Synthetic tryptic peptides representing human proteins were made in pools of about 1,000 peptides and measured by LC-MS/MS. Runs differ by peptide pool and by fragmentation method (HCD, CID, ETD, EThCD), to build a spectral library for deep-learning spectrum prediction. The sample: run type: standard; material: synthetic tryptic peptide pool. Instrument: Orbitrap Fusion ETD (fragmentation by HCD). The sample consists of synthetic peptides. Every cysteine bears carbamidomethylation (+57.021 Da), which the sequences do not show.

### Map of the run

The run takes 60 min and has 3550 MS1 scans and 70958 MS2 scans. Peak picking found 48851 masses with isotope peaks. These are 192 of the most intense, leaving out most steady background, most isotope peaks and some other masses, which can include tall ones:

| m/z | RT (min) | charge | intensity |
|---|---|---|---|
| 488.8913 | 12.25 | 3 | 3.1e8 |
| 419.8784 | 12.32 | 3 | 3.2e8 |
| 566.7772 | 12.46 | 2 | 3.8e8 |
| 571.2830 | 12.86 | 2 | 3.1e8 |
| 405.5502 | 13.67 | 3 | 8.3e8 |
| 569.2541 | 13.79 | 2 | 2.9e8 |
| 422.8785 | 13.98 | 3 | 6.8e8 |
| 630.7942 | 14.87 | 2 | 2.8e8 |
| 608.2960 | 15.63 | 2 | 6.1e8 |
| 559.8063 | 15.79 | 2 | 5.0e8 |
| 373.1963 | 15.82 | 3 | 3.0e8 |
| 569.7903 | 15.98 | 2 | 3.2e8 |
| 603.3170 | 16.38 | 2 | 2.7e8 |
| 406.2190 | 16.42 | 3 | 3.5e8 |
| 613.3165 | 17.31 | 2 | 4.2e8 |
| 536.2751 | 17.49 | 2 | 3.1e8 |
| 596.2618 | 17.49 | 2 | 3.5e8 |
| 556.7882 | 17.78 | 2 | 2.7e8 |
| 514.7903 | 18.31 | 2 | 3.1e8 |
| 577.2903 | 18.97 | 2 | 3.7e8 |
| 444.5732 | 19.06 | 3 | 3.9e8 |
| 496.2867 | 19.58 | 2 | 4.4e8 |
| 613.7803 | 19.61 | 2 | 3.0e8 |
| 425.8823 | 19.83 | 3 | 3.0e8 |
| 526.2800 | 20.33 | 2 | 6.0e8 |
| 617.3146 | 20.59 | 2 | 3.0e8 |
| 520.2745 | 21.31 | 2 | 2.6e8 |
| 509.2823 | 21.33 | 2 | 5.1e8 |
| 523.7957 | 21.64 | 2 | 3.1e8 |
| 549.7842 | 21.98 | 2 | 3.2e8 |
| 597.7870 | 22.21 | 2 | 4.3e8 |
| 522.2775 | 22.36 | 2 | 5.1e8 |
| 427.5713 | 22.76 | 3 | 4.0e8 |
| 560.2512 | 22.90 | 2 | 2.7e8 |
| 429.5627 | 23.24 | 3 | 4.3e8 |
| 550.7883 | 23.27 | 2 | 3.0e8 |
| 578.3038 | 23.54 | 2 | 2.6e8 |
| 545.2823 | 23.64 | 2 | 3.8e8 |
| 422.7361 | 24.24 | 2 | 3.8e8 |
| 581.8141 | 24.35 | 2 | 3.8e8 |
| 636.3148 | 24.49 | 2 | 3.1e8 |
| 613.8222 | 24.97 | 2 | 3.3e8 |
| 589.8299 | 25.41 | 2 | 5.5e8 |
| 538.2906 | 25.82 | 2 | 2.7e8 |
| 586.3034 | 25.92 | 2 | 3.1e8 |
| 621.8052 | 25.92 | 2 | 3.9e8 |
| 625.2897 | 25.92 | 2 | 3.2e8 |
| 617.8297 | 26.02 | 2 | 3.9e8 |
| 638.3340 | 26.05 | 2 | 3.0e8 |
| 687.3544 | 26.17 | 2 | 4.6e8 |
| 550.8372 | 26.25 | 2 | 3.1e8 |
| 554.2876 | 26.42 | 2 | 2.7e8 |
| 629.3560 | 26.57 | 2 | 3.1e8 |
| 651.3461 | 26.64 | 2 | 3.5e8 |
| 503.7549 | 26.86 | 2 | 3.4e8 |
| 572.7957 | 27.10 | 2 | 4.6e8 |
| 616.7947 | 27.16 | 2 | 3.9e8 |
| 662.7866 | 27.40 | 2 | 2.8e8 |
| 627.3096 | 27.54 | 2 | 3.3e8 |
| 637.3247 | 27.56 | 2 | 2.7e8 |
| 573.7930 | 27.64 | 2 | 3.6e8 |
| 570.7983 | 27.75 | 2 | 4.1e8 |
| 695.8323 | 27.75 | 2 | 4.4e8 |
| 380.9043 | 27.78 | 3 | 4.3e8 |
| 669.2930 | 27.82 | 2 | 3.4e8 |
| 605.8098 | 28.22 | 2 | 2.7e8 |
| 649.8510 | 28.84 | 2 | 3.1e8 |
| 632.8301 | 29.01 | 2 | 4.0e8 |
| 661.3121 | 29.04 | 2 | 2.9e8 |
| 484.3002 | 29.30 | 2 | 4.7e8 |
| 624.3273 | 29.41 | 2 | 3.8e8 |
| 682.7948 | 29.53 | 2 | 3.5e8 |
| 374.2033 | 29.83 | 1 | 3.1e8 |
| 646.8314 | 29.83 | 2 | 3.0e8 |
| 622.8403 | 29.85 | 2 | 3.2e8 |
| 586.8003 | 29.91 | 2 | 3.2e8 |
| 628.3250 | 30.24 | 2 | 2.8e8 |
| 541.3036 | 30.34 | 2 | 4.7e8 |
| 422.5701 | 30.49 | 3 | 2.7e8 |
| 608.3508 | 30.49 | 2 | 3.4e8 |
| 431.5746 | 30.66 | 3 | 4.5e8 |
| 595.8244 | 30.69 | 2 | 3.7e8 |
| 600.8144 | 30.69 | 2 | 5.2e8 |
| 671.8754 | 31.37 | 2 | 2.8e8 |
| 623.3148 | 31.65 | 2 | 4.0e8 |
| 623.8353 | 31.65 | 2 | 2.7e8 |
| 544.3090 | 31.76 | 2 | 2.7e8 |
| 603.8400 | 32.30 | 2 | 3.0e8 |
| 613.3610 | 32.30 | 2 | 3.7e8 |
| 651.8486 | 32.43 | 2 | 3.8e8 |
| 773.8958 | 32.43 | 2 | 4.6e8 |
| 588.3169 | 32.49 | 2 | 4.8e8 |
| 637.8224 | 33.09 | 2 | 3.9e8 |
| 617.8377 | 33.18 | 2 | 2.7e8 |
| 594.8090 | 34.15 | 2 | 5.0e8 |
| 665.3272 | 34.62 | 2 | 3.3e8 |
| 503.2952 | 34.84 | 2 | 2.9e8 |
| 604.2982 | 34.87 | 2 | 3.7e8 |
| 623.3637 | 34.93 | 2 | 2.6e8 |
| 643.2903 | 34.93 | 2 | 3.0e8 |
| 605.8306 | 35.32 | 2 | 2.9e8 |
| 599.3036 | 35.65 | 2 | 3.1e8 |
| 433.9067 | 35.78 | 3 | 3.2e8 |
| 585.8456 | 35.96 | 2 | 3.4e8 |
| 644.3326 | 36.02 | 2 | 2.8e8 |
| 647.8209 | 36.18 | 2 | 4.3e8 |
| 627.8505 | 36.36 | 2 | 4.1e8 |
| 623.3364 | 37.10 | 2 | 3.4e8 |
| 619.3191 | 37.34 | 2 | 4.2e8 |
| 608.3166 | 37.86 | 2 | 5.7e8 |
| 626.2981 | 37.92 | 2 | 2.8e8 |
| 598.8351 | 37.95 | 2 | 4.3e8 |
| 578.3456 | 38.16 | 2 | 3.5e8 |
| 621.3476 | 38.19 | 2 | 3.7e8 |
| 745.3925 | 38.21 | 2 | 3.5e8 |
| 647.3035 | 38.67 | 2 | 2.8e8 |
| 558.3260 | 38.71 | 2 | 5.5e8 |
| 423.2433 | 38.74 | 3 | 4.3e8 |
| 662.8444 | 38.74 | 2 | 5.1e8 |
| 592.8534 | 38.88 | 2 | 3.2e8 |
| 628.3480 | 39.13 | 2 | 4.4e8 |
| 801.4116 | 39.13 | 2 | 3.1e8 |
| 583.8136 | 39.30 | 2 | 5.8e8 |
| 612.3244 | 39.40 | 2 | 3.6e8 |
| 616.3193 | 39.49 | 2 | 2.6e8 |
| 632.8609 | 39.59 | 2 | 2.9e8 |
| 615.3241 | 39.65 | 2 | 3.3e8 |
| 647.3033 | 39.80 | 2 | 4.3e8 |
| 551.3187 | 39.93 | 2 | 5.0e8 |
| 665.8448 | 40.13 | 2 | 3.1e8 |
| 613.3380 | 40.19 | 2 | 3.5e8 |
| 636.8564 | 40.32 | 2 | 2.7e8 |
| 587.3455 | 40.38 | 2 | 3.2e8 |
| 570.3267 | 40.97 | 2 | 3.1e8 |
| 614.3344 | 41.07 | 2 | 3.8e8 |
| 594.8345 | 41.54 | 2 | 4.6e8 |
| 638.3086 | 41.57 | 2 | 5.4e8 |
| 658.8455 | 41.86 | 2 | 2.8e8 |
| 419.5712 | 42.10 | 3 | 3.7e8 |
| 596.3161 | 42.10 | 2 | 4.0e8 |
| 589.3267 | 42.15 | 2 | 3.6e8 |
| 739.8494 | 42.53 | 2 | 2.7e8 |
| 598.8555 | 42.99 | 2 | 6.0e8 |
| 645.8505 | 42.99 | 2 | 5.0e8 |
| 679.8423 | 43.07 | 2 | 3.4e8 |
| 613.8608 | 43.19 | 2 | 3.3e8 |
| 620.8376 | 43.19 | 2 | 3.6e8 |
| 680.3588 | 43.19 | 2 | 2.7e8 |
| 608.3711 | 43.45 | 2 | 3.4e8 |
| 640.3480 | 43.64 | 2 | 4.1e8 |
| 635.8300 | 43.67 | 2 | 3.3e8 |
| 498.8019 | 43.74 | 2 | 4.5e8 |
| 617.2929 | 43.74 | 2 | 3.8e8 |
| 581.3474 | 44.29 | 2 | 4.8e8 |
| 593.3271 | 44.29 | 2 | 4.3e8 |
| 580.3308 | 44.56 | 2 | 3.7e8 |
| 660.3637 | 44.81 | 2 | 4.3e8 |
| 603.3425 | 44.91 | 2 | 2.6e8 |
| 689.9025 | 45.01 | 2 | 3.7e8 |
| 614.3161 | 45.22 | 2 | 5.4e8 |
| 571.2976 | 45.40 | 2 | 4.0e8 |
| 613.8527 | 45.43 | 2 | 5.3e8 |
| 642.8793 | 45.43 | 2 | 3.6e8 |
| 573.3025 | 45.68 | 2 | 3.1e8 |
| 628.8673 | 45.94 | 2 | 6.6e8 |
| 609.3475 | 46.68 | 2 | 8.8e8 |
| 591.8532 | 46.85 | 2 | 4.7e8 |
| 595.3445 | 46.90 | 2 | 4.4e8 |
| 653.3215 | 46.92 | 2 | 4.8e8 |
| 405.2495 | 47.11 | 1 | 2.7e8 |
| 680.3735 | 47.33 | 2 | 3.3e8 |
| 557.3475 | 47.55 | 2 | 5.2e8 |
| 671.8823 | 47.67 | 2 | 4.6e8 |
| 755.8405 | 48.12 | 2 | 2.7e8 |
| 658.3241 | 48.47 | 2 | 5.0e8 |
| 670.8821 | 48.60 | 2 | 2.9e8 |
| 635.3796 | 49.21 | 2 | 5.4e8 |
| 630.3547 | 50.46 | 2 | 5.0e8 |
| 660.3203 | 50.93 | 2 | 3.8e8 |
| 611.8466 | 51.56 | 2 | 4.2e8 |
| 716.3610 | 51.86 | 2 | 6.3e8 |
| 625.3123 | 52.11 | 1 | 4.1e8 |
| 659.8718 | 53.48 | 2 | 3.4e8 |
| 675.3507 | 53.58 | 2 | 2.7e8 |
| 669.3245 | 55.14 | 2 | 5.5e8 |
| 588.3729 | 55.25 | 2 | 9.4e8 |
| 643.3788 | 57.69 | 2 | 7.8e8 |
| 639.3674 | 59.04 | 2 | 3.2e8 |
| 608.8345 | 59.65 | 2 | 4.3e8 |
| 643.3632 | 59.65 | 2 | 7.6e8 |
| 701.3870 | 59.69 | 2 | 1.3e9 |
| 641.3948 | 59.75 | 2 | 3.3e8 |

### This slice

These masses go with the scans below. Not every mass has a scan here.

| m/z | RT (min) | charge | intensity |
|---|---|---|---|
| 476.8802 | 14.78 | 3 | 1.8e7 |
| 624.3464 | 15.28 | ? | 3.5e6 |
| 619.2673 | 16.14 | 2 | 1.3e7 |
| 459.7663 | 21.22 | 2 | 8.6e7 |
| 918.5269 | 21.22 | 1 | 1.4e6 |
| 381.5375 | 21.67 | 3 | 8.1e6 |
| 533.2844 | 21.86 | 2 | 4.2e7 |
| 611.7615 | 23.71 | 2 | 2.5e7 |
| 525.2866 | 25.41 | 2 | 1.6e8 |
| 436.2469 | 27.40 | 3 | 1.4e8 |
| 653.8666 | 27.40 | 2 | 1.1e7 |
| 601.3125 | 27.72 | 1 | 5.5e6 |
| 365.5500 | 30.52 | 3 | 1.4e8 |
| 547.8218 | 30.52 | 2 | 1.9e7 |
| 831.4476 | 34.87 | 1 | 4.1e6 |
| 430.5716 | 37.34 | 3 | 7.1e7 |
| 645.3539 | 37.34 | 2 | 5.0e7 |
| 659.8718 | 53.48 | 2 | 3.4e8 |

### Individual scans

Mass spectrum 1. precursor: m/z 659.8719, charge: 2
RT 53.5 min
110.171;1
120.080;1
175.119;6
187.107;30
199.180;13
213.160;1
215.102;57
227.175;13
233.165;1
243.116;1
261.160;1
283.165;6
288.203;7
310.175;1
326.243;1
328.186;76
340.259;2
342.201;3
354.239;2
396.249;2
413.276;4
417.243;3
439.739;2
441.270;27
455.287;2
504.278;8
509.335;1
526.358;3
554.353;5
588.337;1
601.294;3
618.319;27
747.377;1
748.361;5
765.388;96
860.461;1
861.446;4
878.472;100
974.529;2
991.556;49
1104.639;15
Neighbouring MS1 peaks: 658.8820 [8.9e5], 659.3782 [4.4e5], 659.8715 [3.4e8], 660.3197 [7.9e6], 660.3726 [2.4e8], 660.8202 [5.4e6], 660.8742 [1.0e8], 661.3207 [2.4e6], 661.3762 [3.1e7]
Fragment assignments: 175.119 (y1 +R) | 288.203 (y2 +L) | 417.243 (y3 +E) | 504.278 (y4 +S) | 618.319 (y5 +N) | 765.388 (y6 +F) | 878.472 (y7 +L) | 439.739 (y7++) | 991.556 (y8 +L) | 1104.639 (y9 +L) | 215.102 (b2 +DV) | 328.186 (b3 +L) | 441.270 (b4 +L) | 554.353 (b5 +L) | 601.294 (y5-NH3) | 747.377 (y6-H2O) | 748.361 (y6-NH3) | 860.461 (y7-H2O) | 861.446 (y7-NH3) | 974.529 (y8-NH3) | 310.175 (b3-H2O) | 187.107 (a2) | 413.276 (a4) | 526.358 (a5) | 199.180 (LL-CO internal) | 213.160 (VL internal) | 227.175 (LL internal) | 233.165 (LF-CO internal) | 261.160 (LF internal) | 326.243 (VLL internal) | 340.259 (LLL internal) | 120.080 (imm(F))
Best match: DVLLLFNSELR
Confidence in the match: 99%

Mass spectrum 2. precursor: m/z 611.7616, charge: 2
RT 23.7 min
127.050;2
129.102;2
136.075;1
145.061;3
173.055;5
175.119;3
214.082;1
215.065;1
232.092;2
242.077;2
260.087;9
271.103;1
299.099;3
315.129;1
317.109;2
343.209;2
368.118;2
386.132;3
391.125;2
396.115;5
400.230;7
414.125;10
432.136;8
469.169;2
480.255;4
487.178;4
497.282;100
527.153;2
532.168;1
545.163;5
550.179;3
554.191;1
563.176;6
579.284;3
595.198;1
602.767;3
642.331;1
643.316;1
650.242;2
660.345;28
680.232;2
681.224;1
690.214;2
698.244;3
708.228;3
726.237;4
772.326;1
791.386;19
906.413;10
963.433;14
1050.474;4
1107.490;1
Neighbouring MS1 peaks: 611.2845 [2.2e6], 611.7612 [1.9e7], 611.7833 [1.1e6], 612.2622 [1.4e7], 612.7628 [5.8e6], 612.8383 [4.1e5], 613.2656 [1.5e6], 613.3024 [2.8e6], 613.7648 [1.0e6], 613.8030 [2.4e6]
Fragment assignments: 175.119 (y1 +R) | 343.209 (y3 +PA) | 400.230 (y4 +G) | 497.282 (y5 +P) | 660.345 (y6 +Y) | 791.386 (y7 +M) | 906.413 (y8 +D) | 963.433 (y9 +G) | 1050.474 (y10 +S) | 1107.490 (y11 +G) | 173.055 (b2 +N[Deamidated]G) | 260.087 (b3 +S) | 317.109 (b4 +G) | 432.136 (b5 +D) | 563.176 (b6 +M) | 726.237 (b7 +Y) | 480.255 (y5-NH3) | 643.316 (y6-NH3) | 242.077 (b3-H2O) | 299.099 (b4-H2O) | 414.125 (b5-H2O) | 545.163 (b6-H2O) | 708.228 (b7-H2O) | 145.061 (a2) | 232.092 (a3) | 698.244 (a7) | 391.125 (SGDM internal) | 136.075 (imm(Y))
Best match: N[Deamidated]GSGDMYPGPAR
Confidence in the match: 99%

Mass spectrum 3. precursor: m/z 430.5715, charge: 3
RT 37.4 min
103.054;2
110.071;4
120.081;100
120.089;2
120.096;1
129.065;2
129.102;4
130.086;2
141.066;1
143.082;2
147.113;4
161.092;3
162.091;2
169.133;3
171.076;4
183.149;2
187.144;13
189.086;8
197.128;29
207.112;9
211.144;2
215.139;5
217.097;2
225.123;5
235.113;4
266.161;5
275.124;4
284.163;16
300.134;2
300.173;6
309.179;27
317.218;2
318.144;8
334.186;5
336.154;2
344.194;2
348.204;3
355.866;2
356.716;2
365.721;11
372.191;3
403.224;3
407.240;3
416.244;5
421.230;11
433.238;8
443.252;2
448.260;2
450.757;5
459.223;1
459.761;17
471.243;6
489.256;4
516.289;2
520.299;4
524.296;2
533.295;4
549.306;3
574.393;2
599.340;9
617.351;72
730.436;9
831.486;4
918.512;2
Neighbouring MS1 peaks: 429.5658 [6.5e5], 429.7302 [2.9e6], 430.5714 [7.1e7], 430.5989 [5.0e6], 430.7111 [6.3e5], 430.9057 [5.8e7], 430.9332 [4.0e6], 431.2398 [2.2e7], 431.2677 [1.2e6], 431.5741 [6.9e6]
Fragment assignments: 147.113 (y1 +K) | 421.230 (y3 +HH) | 520.299 (y4 +V) | 617.351 (y5 +P) | 309.179 (y5++) | 730.436 (y6 +L) | 365.721 (y6++) | 831.486 (y7 +T) | 416.244 (y7++) | 918.512 (y8 +S) | 459.761 (y8++) | 533.295 (y9++ +F) | 355.866 (y9+++) | 225.123 (b2 +[Gln->pyro-Glu]-QL) | 372.191 (b3 +F) | 459.223 (b4 +S) | 129.102 (y1-H2O) | 130.086 (y1-NH3) | 266.161 (y2-H2O) | 403.224 (y3-H2O) | 407.240 (y7-H2O++) | 450.757 (y8-H2O++) | 207.112 (b2-H2O) | 197.128 (a2) | 344.194 (a3) | 161.092 (ST-CO internal) | 171.076 (ST-H2O internal) | 183.149 (LP-CO internal) | 187.144 (TL-CO internal) | 189.086 (ST internal) | 211.144 (LP internal) | 215.139 (TL internal) | 275.124 (HH internal) | 318.144 (FST-H2O internal) | 334.186 (PVH internal) | 336.154 (FST internal) | 471.243 (PVHH internal) | 110.071 (imm(H)) | 120.081 (imm(F))
Best match: [Gln->pyro-Glu]-QLFSTLPVHHK
Confidence in the match: 99%

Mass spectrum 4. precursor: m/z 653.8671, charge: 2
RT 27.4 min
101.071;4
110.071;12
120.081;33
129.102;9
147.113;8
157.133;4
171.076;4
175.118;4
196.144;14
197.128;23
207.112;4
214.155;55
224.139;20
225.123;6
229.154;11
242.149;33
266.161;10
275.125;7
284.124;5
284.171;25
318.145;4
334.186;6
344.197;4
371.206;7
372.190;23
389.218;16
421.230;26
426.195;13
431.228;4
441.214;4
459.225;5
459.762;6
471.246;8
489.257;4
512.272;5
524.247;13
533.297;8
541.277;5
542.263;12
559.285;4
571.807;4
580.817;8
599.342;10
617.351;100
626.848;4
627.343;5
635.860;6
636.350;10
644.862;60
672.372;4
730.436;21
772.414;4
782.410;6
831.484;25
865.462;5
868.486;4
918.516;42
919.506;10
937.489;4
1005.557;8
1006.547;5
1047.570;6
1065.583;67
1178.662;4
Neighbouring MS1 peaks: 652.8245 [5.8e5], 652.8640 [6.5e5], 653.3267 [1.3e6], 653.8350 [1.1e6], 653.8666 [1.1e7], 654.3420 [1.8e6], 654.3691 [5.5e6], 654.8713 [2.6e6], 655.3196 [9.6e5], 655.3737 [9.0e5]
Relative to scan 3, the neutral mass is about 17.03 Da heavier. The peaks in common include scan 3's y1, y3, y5, y6, y7, y8, y8++ and y9++. Moved by the same mass: that scan's b2 to 242.149, b3 to 389.218.
Fragment assignments: 147.113 (y1 +K) | 284.171 (y2 +H) | 421.230 (y3 +H) | 617.351 (y5 +PV) | 730.436 (y6 +L) | 831.484 (y7 +T) | 918.516 (y8 +S) | 459.762 (y8++) | 1065.583 (y9 +F) | 533.297 (y9++) | 1178.662 (y10 +L) | 242.149 (b2 +QL) | 389.218 (b3 +F) | 580.817 (b10++) | 129.102 (y1-H2O) | 266.161 (y2-H2O) | 1047.570 (y9-H2O) | 224.139 (b2-H2O) | 225.123 (b2-NH3) | 371.206 (b3-H2O) | 372.190 (b3-NH3) | 459.225 (b4-NH3) | 559.285 (b5-H2O) | 672.372 (b6-H2O) | 868.486 (b8-H2O) | 1005.557 (b9-H2O) | 571.807 (b10-H2O++) | 101.071 (a1) | 214.155 (a2) | 644.862 (precursor-H2O++) | 197.128 (PV internal) | 275.125 (HH internal) | 334.186 (PVH internal) | 471.246 (PVHH internal) | 110.071 (imm(H)) | 120.081 (imm(F)) | 919.506 (y8 isotope) | 1006.547 (b9-H2O isotope)
Best match: QLFSTLPVHHK
Confidence in the match: 99%

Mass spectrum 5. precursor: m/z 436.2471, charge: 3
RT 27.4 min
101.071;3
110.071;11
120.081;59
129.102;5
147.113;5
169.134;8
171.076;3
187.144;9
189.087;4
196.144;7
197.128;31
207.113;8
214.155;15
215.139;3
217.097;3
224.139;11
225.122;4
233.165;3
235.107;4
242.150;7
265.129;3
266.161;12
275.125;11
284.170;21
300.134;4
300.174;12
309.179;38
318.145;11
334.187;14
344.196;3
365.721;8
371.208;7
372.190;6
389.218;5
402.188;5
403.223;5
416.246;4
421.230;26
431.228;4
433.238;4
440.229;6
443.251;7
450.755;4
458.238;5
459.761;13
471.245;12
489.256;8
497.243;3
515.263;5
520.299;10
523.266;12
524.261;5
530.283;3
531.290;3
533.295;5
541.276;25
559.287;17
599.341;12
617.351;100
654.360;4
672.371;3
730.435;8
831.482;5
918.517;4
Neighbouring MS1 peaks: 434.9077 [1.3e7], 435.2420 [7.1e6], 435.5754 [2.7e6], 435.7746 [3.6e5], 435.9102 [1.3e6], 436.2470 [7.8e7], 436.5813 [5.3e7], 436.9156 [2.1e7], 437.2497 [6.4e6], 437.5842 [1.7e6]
Same neutral mass as scan 4, in a different charge state and at about the same time. Recurring here: scan 4's y2, y3, y5, y6, y7, y8, y8++ and y9++.
Fragment assignments: 147.113 (y1 +K) | 284.170 (y2 +H) | 421.230 (y3 +H) | 520.299 (y4 +V) | 617.351 (y5 +P) | 309.179 (y5++) | 730.435 (y6 +L) | 365.721 (y6++) | 831.482 (y7 +T) | 416.246 (y7++) | 918.517 (y8 +S) | 459.761 (y8++) | 533.295 (y9++ +F) | 242.150 (b2 +QL) | 389.218 (b3 +F) | 129.102 (y1-H2O) | 266.161 (y2-H2O) | 403.223 (y3-H2O) | 450.755 (y8-H2O++) | 224.139 (b2-H2O) | 225.122 (b2-NH3) | 371.208 (b3-H2O) | 372.190 (b3-NH3) | 458.238 (b4-H2O) | 559.287 (b5-H2O) | 672.371 (b6-H2O) | 101.071 (a1) | 214.155 (a2) | 169.134 (PV-CO internal) | 171.076 (ST-H2O internal) | 187.144 (TL-CO internal) | 189.087 (ST internal) | 197.128 (PV internal) | 207.113 (FS-CO internal) | 215.139 (TL internal) | 217.097 (FS-H2O internal) | 235.107 (FS internal) | 275.125 (HH internal) | 334.187 (PVH internal) | 471.245 (PVHH internal) | 110.071 (imm(H)) | 120.081 (imm(F))
Best match: QLFSTLPVHHK
Confidence in the match: 99%

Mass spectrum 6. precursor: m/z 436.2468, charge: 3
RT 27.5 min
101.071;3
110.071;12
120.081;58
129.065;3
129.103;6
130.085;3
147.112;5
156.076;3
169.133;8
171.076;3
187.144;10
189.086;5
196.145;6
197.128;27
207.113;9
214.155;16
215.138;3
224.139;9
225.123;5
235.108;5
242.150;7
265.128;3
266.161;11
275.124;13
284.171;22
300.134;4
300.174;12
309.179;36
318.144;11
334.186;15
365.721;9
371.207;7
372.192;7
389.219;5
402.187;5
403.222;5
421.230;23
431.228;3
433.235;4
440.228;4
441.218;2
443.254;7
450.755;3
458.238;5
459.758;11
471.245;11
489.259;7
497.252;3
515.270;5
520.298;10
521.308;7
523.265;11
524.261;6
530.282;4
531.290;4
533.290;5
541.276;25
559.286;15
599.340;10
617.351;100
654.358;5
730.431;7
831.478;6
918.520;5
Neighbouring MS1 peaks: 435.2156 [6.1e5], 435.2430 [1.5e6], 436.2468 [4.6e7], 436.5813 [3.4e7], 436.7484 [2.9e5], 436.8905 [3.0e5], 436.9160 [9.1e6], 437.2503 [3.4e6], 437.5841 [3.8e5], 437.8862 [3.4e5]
The same precursor as scan 5 and at about the same time. The peaks in common include that scan's y5, y5++, y6, y6++, y7, y8, y8++ and y9++.
Fragment assignments: 147.112 (y1 +K) | 284.171 (y2 +H) | 421.230 (y3 +H) | 520.298 (y4 +V) | 617.351 (y5 +P) | 309.179 (y5++) | 730.431 (y6 +L) | 365.721 (y6++) | 831.478 (y7 +T) | 918.520 (y8 +S) | 459.758 (y8++) | 533.290 (y9++ +F) | 242.150 (b2 +QL) | 389.219 (b3 +F) | 129.103 (y1-H2O) | 130.085 (y1-NH3) | 266.161 (y2-H2O) | 403.222 (y3-H2O) | 450.755 (y8-H2O++) | 224.139 (b2-H2O) | 225.123 (b2-NH3) | 371.207 (b3-H2O) | 372.192 (b3-NH3) | 458.238 (b4-H2O) | 559.286 (b5-H2O) | 101.071 (a1) | 214.155 (a2) | 169.133 (PV-CO internal) | 171.076 (ST-H2O internal) | 187.144 (TL-CO internal) | 189.086 (ST internal) | 197.128 (PV internal) | 207.113 (FS-CO internal) | 215.138 (TL internal) | 235.108 (FS internal) | 275.124 (HH internal) | 334.186 (PVH internal) | 471.245 (PVHH internal) | 110.071 (imm(H)) | 120.081 (imm(F)) | 521.308 (y4 isotope)
Best match: QLFSTLPVHHK
Confidence in the match: 99%

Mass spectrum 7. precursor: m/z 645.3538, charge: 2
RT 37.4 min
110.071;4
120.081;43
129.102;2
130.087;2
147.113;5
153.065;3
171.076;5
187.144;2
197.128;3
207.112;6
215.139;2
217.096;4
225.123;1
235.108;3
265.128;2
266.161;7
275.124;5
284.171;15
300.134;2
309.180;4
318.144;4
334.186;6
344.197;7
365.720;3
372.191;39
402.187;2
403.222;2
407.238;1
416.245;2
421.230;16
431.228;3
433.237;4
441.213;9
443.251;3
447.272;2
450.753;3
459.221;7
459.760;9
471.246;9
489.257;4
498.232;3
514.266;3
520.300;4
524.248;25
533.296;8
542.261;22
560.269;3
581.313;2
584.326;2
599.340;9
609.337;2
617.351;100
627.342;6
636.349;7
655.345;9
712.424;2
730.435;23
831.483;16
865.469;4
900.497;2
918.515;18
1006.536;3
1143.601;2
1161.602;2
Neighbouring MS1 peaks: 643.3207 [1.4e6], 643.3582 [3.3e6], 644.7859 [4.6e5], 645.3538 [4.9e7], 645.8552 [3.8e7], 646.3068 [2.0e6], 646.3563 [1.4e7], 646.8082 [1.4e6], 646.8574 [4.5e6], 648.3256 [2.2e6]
The same neutral mass as scan 3, at another charge and at about the same time. Recurring here: scan 3's y5++, y6, y6++, y7, y7++, y8, y8++ and y9++.
Fragment assignments: 147.113 (y1 +K) | 284.171 (y2 +H) | 421.230 (y3 +H) | 520.300 (y4 +V) | 617.351 (y5 +P) | 309.180 (y5++) | 730.435 (y6 +L) | 365.720 (y6++) | 831.483 (y7 +T) | 416.245 (y7++) | 918.515 (y8 +S) | 459.760 (y8++) | 533.296 (y9++ +F) | 225.123 (b2 +[Gln->pyro-Glu]-QL) | 372.191 (b3 +F) | 459.221 (b4 +S) | 560.269 (b5 +T) | 1006.536 (b9) | 1143.601 (b10 +H) | 129.102 (y1-H2O) | 130.087 (y1-NH3) | 266.161 (y2-H2O) | 403.222 (y3-H2O) | 407.238 (y7-H2O++) | 900.497 (y8-H2O) | 450.753 (y8-H2O++) | 207.112 (b2-H2O) | 441.213 (b4-H2O) | 542.261 (b5-H2O) | 655.345 (b6-H2O) | 197.128 (a2) | 344.197 (a3) | 431.228 (a4) | 636.349 (precursor-H2O++) | 187.144 (TL-CO internal) | 215.139 (TL internal) | 217.096 (FS-H2O internal) | 235.108 (FS internal) | 275.124 (HH internal) | 334.186 (PVH internal) | 447.272 (LPVH internal) | 471.246 (PVHH internal) | 110.071 (imm(H)) | 120.081 (imm(F))
Best match: [Gln->pyro-Glu]-QLFSTLPVHHK
Confidence in the match: 99%

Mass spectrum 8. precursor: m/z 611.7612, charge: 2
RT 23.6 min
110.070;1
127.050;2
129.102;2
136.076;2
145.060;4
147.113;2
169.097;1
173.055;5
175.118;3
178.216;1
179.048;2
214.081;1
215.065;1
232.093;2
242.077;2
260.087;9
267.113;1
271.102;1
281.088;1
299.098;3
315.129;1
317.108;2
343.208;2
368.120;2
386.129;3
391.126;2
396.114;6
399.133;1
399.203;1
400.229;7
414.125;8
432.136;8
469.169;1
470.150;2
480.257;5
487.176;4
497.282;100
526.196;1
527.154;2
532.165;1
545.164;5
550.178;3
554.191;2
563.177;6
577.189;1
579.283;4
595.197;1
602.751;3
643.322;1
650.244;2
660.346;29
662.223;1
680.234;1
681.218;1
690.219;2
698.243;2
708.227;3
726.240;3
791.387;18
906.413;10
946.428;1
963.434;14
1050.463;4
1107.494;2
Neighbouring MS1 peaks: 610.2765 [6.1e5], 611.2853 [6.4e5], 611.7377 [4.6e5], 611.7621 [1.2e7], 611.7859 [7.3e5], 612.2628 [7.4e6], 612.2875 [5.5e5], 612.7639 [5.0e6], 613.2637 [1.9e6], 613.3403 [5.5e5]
The same precursor as scan 2 and at about the same time. Shared peaks include that scan's y4, y5, y6, y7, y8, y9, y10 and y11.
Fragment assignments: 175.118 (y1 +R) | 343.208 (y3 +PA) | 400.229 (y4 +G) | 497.282 (y5 +P) | 660.346 (y6 +Y) | 791.387 (y7 +M) | 906.413 (y8 +D) | 963.434 (y9 +G) | 1050.463 (y10 +S) | 1107.494 (y11 +G) | 173.055 (b2 +N[Deamidated]G) | 260.087 (b3 +S) | 317.108 (b4 +G) | 432.136 (b5 +D) | 563.177 (b6 +M) | 726.240 (b7 +Y) | 480.257 (y5-NH3) | 643.322 (y6-NH3) | 242.077 (b3-H2O) | 299.098 (b4-H2O) | 414.125 (b5-H2O) | 545.164 (b6-H2O) | 708.227 (b7-H2O) | 145.060 (a2) | 232.093 (a3) | 698.243 (a7) | 602.751 (precursor-H2O++) | 169.097 (PA internal) | 391.126 (SGDM internal) | 136.076 (imm(Y))
Best match: N[Deamidated]GSGDMYPGPAR
Confidence in the match: 99%

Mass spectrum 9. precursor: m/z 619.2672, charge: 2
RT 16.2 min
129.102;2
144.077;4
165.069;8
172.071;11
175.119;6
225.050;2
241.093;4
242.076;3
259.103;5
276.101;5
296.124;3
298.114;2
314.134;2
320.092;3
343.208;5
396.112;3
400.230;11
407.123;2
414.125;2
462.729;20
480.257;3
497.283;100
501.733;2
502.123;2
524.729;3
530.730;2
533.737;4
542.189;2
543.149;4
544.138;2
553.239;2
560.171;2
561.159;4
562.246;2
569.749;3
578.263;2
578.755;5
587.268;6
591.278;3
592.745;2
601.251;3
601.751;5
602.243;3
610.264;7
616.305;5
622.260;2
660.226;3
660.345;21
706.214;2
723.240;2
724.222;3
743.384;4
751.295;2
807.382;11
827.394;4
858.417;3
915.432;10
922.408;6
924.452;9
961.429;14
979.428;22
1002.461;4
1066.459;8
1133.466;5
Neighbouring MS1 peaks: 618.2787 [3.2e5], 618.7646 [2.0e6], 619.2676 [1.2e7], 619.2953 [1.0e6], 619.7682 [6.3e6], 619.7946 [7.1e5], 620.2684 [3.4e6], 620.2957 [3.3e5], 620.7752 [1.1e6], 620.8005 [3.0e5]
Against scan 2, this peptide measures about 15.01 Da heavier. The peaks in common include scan 2's y1, y3, y4, y5 and y6.
Fragment assignments: 175.119 (y1 +R) | 343.208 (y3 +PA) | 400.230 (y4 +G) | 497.283 (y5 +P) | 660.345 (y6 +Y) | 807.382 (y7 +M[Oxidation]) | 922.408 (y8 +D) | 979.428 (y9 +G) | 1066.459 (y10 +S) | 533.737 (y10++) | 562.246 (y11++ +G) | 172.071 (b2 +NG) | 259.103 (b3 +S) | 480.257 (y5-NH3) | 743.384 (y7-CH4SO) | 858.417 (y8-CH4SO) | 915.432 (y9-CH4SO) | 1002.461 (y10-CH4SO) | 501.733 (y10-CH4SO++) | 524.729 (y10-H2O++) | 553.239 (y11-H2O++) | 241.093 (b3-H2O) | 242.076 (b3-NH3) | 298.114 (b4-H2O) | 414.125 (b5-NH3) | 560.171 (b6-H2O) | 561.159 (b6-NH3) | 723.240 (b7-H2O) | 724.222 (b7-NH3) | 144.077 (a2) | 587.268 (precursor-CH4SO++) | 610.264 (precursor-H2O++) | 320.092 (GDM[Oxidation] internal) | 407.123 (SGDM[Oxidation] internal)
Best match: NGSGDM[Oxidation]YPGPAR
Confidence in the match: 99%

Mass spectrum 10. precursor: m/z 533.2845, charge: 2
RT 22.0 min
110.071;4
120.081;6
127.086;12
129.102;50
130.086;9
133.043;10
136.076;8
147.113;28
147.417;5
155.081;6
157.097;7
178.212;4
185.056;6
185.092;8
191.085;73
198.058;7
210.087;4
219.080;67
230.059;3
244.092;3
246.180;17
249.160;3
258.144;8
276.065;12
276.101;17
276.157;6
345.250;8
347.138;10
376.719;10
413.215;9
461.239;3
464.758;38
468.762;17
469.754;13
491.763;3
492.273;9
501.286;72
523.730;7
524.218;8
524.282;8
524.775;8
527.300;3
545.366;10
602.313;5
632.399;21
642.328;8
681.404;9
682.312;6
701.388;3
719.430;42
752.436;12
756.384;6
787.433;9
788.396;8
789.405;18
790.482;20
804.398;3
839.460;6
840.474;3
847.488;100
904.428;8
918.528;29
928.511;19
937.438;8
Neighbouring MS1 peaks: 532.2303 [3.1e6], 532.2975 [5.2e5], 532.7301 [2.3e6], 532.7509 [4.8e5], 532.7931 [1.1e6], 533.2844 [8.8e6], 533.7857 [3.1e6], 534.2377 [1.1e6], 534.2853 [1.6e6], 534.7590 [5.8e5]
Fragment assignments: 147.113 (y1 +K) | 246.180 (y2 +V) | 345.250 (y3 +V) | 545.366 (y5 +SL) | 632.399 (y6 +S) | 719.430 (y7 +S) | 847.488 (y9 +GA) | 918.528 (y10 +A) | 219.080 (b2 +M[Oxidation]A) | 276.101 (b3 +G) | 347.138 (b4 +A) | 129.102 (y1-H2O) | 130.086 (y1-NH3) | 155.081 (b2-CH4SO) | 756.384 (b9-CH4SO) | 191.085 (a2) | 501.286 (precursor-CH4SO++) | 524.282 (precursor-H2O++) | 524.775 (precursor-NH3++)
Best match: M[Oxidation]AGASSSLVVK
Confidence in the match: 99%

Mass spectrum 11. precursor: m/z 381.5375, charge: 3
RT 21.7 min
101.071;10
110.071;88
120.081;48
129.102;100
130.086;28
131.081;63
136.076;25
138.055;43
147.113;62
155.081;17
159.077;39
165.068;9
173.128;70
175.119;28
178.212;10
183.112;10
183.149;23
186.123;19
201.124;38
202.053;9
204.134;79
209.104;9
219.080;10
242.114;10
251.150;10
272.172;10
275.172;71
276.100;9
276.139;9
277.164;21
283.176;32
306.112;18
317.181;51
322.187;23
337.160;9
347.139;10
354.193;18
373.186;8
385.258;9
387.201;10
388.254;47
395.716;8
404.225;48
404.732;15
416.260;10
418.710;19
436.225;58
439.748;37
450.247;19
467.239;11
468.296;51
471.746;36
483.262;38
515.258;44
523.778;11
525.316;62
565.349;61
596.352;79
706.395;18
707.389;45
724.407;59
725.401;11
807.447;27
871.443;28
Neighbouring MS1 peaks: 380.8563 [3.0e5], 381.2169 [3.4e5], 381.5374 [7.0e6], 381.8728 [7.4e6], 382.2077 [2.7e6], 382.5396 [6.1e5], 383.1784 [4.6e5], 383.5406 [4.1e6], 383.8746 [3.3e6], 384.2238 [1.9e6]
Fragment assignments: 147.113 (y1 +K) | 204.134 (y2 +G) | 275.172 (y3 +A) | 388.254 (y4 +L) | 525.316 (y5 +H) | 596.352 (y6 +A) | 724.407 (y7 +Q) | 871.443 (y8 +M[Oxidation]) | 436.225 (y8++) | 471.746 (y9++ +A) | 515.258 (y10++ +S) | 201.124 (b2 +LS) | 129.102 (y1-H2O) | 130.086 (y1-NH3) | 186.123 (y2-H2O) | 707.389 (y7-NH3) | 354.193 (y7-NH3++) | 807.447 (y8-CH4SO) | 404.225 (y8-CH4SO++) | 439.748 (y9-CH4SO++) | 483.262 (y10-CH4SO++) | 183.112 (b2-H2O) | 173.128 (a2) | 131.081 (SA-CO internal) | 159.077 (SA internal) | 209.104 (AH internal) | 219.080 (AM[Oxidation] internal) | 251.150 (HL internal) | 276.100 (M[Oxidation]Q internal) | 306.112 (SAM[Oxidation] internal) | 322.187 (AHL internal) | 337.160 (QAH internal) | 347.139 (AM[Oxidation]Q internal) | 450.247 (QAHL internal) | 101.071 (imm(Q)) | 110.071 (imm(H)) | 404.732 (y8-CH4SO++ isotope) | 725.401 (y7 isotope)
Best match: LSAM[Oxidation]QAHLAGK
Confidence in the match: 99%

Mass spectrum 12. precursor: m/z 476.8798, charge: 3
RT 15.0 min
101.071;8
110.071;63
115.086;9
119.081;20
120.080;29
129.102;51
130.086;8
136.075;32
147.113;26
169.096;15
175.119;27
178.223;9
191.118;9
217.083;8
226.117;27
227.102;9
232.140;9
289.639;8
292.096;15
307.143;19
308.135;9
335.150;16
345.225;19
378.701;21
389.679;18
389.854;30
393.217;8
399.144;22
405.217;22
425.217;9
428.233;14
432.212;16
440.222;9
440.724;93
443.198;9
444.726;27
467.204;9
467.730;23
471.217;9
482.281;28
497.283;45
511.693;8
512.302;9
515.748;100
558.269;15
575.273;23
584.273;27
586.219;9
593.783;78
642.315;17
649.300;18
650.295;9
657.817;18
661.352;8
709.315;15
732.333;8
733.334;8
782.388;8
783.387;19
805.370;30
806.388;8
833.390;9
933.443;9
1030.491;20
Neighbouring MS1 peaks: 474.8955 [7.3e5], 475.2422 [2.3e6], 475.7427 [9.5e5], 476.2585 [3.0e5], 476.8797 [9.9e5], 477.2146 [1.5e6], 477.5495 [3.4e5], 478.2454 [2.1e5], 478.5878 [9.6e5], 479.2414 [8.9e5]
Fragment assignments: 175.119 (y1 +R) | 232.140 (y2 +G) | 345.225 (y3 +L) | 482.281 (y4 +H) | 642.315 (y5 +C) | 805.370 (y6 +Y) | 933.443 (y7 +Q) | 1030.491 (y8 +P) | 515.748 (y8++) | 584.273 (y9++ +H) | 389.854 (y9+++) | 443.198 (y10+++ +C) | 399.144 (b3 +TCH) | 101.071 (imm(Q)) | 110.071 (imm(H)) | 136.075 (imm(Y))
Best match: TCHPQYCHLGR
Confidence in the match: 99%

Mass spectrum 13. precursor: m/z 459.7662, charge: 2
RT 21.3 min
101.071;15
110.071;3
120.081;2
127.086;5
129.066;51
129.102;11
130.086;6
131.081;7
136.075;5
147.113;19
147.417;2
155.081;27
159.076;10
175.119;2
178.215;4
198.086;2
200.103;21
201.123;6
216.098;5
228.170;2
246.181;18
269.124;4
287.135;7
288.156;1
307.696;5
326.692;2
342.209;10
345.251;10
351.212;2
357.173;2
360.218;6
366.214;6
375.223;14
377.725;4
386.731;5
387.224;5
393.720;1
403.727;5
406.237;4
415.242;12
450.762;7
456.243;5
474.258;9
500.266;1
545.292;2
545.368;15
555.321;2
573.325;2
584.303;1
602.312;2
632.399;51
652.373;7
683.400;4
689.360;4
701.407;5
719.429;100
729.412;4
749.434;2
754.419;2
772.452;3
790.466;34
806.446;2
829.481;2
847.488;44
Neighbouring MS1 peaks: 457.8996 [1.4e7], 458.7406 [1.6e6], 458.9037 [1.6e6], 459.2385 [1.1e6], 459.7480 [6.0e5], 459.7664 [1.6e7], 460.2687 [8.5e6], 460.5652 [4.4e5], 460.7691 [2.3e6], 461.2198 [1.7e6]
Relative to scan 10, the neutral mass is about 147.04 Da lighter. The peaks in common include scan 10's y1, y2, y3, y5, y6, y7 and y9. Moved by the same mass: that scan's b3 to 129.066 (b2 here), b4 to 200.103 (b3 here).
Fragment assignments: 147.113 (y1 +K) | 246.181 (y2 +V) | 345.251 (y3 +V) | 545.368 (y5 +SL) | 632.399 (y6 +S) | 719.429 (y7 +S) | 360.218 (y7++) | 790.466 (y8 +A) | 847.488 (y9 +G) | 129.066 (b2 +AG) | 200.103 (b3 +A) | 287.135 (b4 +S) | 129.102 (y1-H2O) | 130.086 (y1-NH3) | 228.170 (y2-H2O) | 307.696 (y6-H2O++) | 351.212 (y7-H2O++) | 772.452 (y8-H2O) | 386.731 (y8-H2O++) | 387.224 (y8-NH3++) | 829.481 (y9-H2O) | 415.242 (y9-H2O++) | 269.124 (b4-H2O) | 101.071 (a2) | 450.762 (precursor-H2O++) | 131.081 (AS-CO internal) | 159.076 (AS internal) | 198.086 (GAS-H2O internal) | 201.123 (SL internal) | 216.098 (GAS internal) | 288.156 (SSL internal)
Best match: AGASSSLVVK
Confidence in the match: 99%

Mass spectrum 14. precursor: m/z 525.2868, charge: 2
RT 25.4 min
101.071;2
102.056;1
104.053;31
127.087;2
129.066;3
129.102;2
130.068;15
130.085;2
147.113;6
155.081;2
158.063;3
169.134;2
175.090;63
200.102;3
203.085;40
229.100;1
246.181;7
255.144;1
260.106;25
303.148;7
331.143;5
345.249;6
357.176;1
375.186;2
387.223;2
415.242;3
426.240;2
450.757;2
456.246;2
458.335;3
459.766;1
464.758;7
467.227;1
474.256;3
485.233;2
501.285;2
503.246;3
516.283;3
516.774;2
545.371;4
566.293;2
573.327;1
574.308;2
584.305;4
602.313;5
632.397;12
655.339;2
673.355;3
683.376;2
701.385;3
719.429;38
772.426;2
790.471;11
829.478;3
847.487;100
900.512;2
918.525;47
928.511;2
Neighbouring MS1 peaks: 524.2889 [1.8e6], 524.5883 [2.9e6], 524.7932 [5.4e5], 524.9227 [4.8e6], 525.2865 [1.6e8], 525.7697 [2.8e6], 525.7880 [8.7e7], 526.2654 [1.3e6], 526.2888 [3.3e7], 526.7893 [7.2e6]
Compared with scan 10, this peptide measures about 16.00 Da lighter. The peaks in common include that scan's y1, y2, y3, y5, y6, y7, y9 and y10. Shifted by that mass: scan 10's b2 to 203.085, b3 to 260.106, b4 to 331.143.
Fragment assignments: 147.113 (y1 +K) | 246.181 (y2 +V) | 345.249 (y3 +V) | 458.335 (y4 +L) | 545.371 (y5 +S) | 632.397 (y6 +S) | 719.429 (y7 +S) | 790.471 (y8 +A) | 847.487 (y9 +G) | 918.525 (y10 +A) | 459.766 (y10++) | 203.085 (b2 +MA) | 260.106 (b3 +G) | 331.143 (b4 +A) | 129.102 (y1-H2O) | 130.085 (y1-NH3) | 387.223 (y8-NH3++) | 829.478 (y9-H2O) | 415.242 (y9-H2O++) | 900.512 (y10-H2O) | 450.757 (y10-H2O++) | 175.090 (a2) | 303.148 (a4) | 516.283 (precursor-H2O++) | 516.774 (precursor-NH3++) | 101.071 (AG-CO internal) | 129.066 (AG internal) | 200.102 (AGA internal) | 375.186 (SSSL internal) | 104.053 (imm(M))
Best match: MAGASSSLVVK
Confidence in the match: 99%

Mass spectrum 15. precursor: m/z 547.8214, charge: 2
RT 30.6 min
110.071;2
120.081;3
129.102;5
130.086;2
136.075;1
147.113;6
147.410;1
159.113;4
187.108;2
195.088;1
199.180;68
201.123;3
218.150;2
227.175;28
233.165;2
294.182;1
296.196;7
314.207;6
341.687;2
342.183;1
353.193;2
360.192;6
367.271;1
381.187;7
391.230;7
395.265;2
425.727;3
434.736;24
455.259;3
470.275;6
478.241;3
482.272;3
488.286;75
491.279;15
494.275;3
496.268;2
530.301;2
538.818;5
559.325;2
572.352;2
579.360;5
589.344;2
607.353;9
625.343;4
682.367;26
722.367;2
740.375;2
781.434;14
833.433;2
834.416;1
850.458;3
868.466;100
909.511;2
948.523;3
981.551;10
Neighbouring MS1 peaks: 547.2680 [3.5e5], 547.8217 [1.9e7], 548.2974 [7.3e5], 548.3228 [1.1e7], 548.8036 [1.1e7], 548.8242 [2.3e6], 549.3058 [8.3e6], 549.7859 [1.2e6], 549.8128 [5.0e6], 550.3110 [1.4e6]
Fragment assignments: 147.113 (y1 +K) | 294.182 (y2 +F) | 391.230 (y3 +P) | 488.286 (y4 +P) | 625.343 (y5 +H) | 682.367 (y6 +G) | 341.687 (y6++) | 781.434 (y7 +V) | 868.466 (y8 +S) | 434.736 (y8++) | 981.551 (y9 +L) | 491.279 (y9++) | 227.175 (b2 +LL) | 314.207 (b3 +S) | 607.353 (b6 +VGH) | 948.523 (b9 +PPF) | 129.102 (y1-H2O) | 130.086 (y1-NH3) | 470.275 (y4-H2O) | 850.458 (y8-H2O) | 425.727 (y8-H2O++) | 482.272 (y9-H2O++) | 296.196 (b3-H2O) | 395.265 (b4-H2O) | 589.344 (b6-H2O) | 199.180 (a2) | 579.360 (a6) | 538.818 (precursor-H2O++) | 159.113 (SV-CO internal) | 187.108 (SV internal) | 195.088 (GH internal) | 201.123 (LS internal) | 342.183 (PPF internal) | 381.187 (SVGH internal) | 110.071 (imm(H)) | 120.081 (imm(F))
Best match: LLSVGHPPFK
Confidence in the match: 99%

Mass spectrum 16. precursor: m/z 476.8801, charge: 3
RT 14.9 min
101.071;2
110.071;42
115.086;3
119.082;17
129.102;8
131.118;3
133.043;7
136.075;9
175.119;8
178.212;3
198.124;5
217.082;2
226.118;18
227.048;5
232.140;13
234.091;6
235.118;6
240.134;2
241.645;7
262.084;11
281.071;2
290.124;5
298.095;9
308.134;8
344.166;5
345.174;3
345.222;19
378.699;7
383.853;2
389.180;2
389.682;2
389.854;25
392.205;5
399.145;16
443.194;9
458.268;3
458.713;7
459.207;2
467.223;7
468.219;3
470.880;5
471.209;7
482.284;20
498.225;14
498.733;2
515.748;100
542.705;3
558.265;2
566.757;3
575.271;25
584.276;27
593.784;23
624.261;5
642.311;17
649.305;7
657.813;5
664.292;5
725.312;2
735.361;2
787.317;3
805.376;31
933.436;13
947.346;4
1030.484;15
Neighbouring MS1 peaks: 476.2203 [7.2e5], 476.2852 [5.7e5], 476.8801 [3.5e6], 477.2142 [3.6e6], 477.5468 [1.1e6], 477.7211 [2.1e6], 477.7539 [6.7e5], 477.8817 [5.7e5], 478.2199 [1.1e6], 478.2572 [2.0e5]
The same precursor as scan 12 and at about the same time. Recurring here: scan 12's y5, y6, y7, y8, y8++, y9++, y9+++ and y10+++.
Fragment assignments: 175.119 (y1 +R) | 232.140 (y2 +G) | 345.222 (y3 +L) | 482.284 (y4 +H) | 241.645 (y4++) | 642.311 (y5 +C) | 805.376 (y6 +Y) | 933.436 (y7 +Q) | 467.223 (y7++) | 1030.484 (y8 +P) | 515.748 (y8++) | 344.166 (y8+++) | 584.276 (y9++ +H) | 389.854 (y9+++) | 664.292 (y10++ +C) | 443.194 (y10+++) | 262.084 (b2 +TC) | 399.145 (b3 +H) | 624.261 (b5 +PQ) | 787.317 (b6 +Y) | 947.346 (b7 +C) | 542.705 (b8++ +H) | 458.713 (y7-NH3++) | 234.091 (a2) | 470.880 (precursor-H2O+++) | 471.209 (precursor-NH3+++) | 198.124 (PQ-CO internal) | 226.118 (PQ internal) | 235.118 (HP internal) | 298.095 (CH internal) | 389.180 (PQY internal) | 101.071 (imm(Q)) | 110.071 (imm(H)) | 133.043 (imm(C(cam))) | 136.075 (imm(Y)) | 459.207 (y7-NH3++ isotope)
Best match: TCHPQYCHLGR
Confidence in the match: 99%

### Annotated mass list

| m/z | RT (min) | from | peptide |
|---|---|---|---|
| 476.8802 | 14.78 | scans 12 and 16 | TCHPQYCHLGR |
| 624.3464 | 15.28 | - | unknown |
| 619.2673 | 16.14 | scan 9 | NGSGDM[Oxidation]YPGPAR |
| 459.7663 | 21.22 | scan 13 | AGASSSLVVK |
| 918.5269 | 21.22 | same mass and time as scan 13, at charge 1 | AGASSSLVVK |
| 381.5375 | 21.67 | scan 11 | LSAM[Oxidation]QAHLAGK |
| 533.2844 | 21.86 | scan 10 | M[Oxidation]AGASSSLVVK |
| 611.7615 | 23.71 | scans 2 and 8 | N[Deamidated]GSGDMYPGPAR |
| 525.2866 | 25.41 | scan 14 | MAGASSSLVVK |
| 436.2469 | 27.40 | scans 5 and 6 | QLFSTLPVHHK |
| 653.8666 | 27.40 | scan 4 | QLFSTLPVHHK |
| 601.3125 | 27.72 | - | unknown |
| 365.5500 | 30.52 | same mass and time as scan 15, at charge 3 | LLSVGHPPFK |
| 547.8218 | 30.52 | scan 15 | LLSVGHPPFK |
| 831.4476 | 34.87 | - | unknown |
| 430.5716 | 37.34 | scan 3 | [Gln->pyro-Glu]-QLFSTLPVHHK |
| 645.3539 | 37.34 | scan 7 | [Gln->pyro-Glu]-QLFSTLPVHHK |
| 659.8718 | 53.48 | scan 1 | DVLLLFNSELR |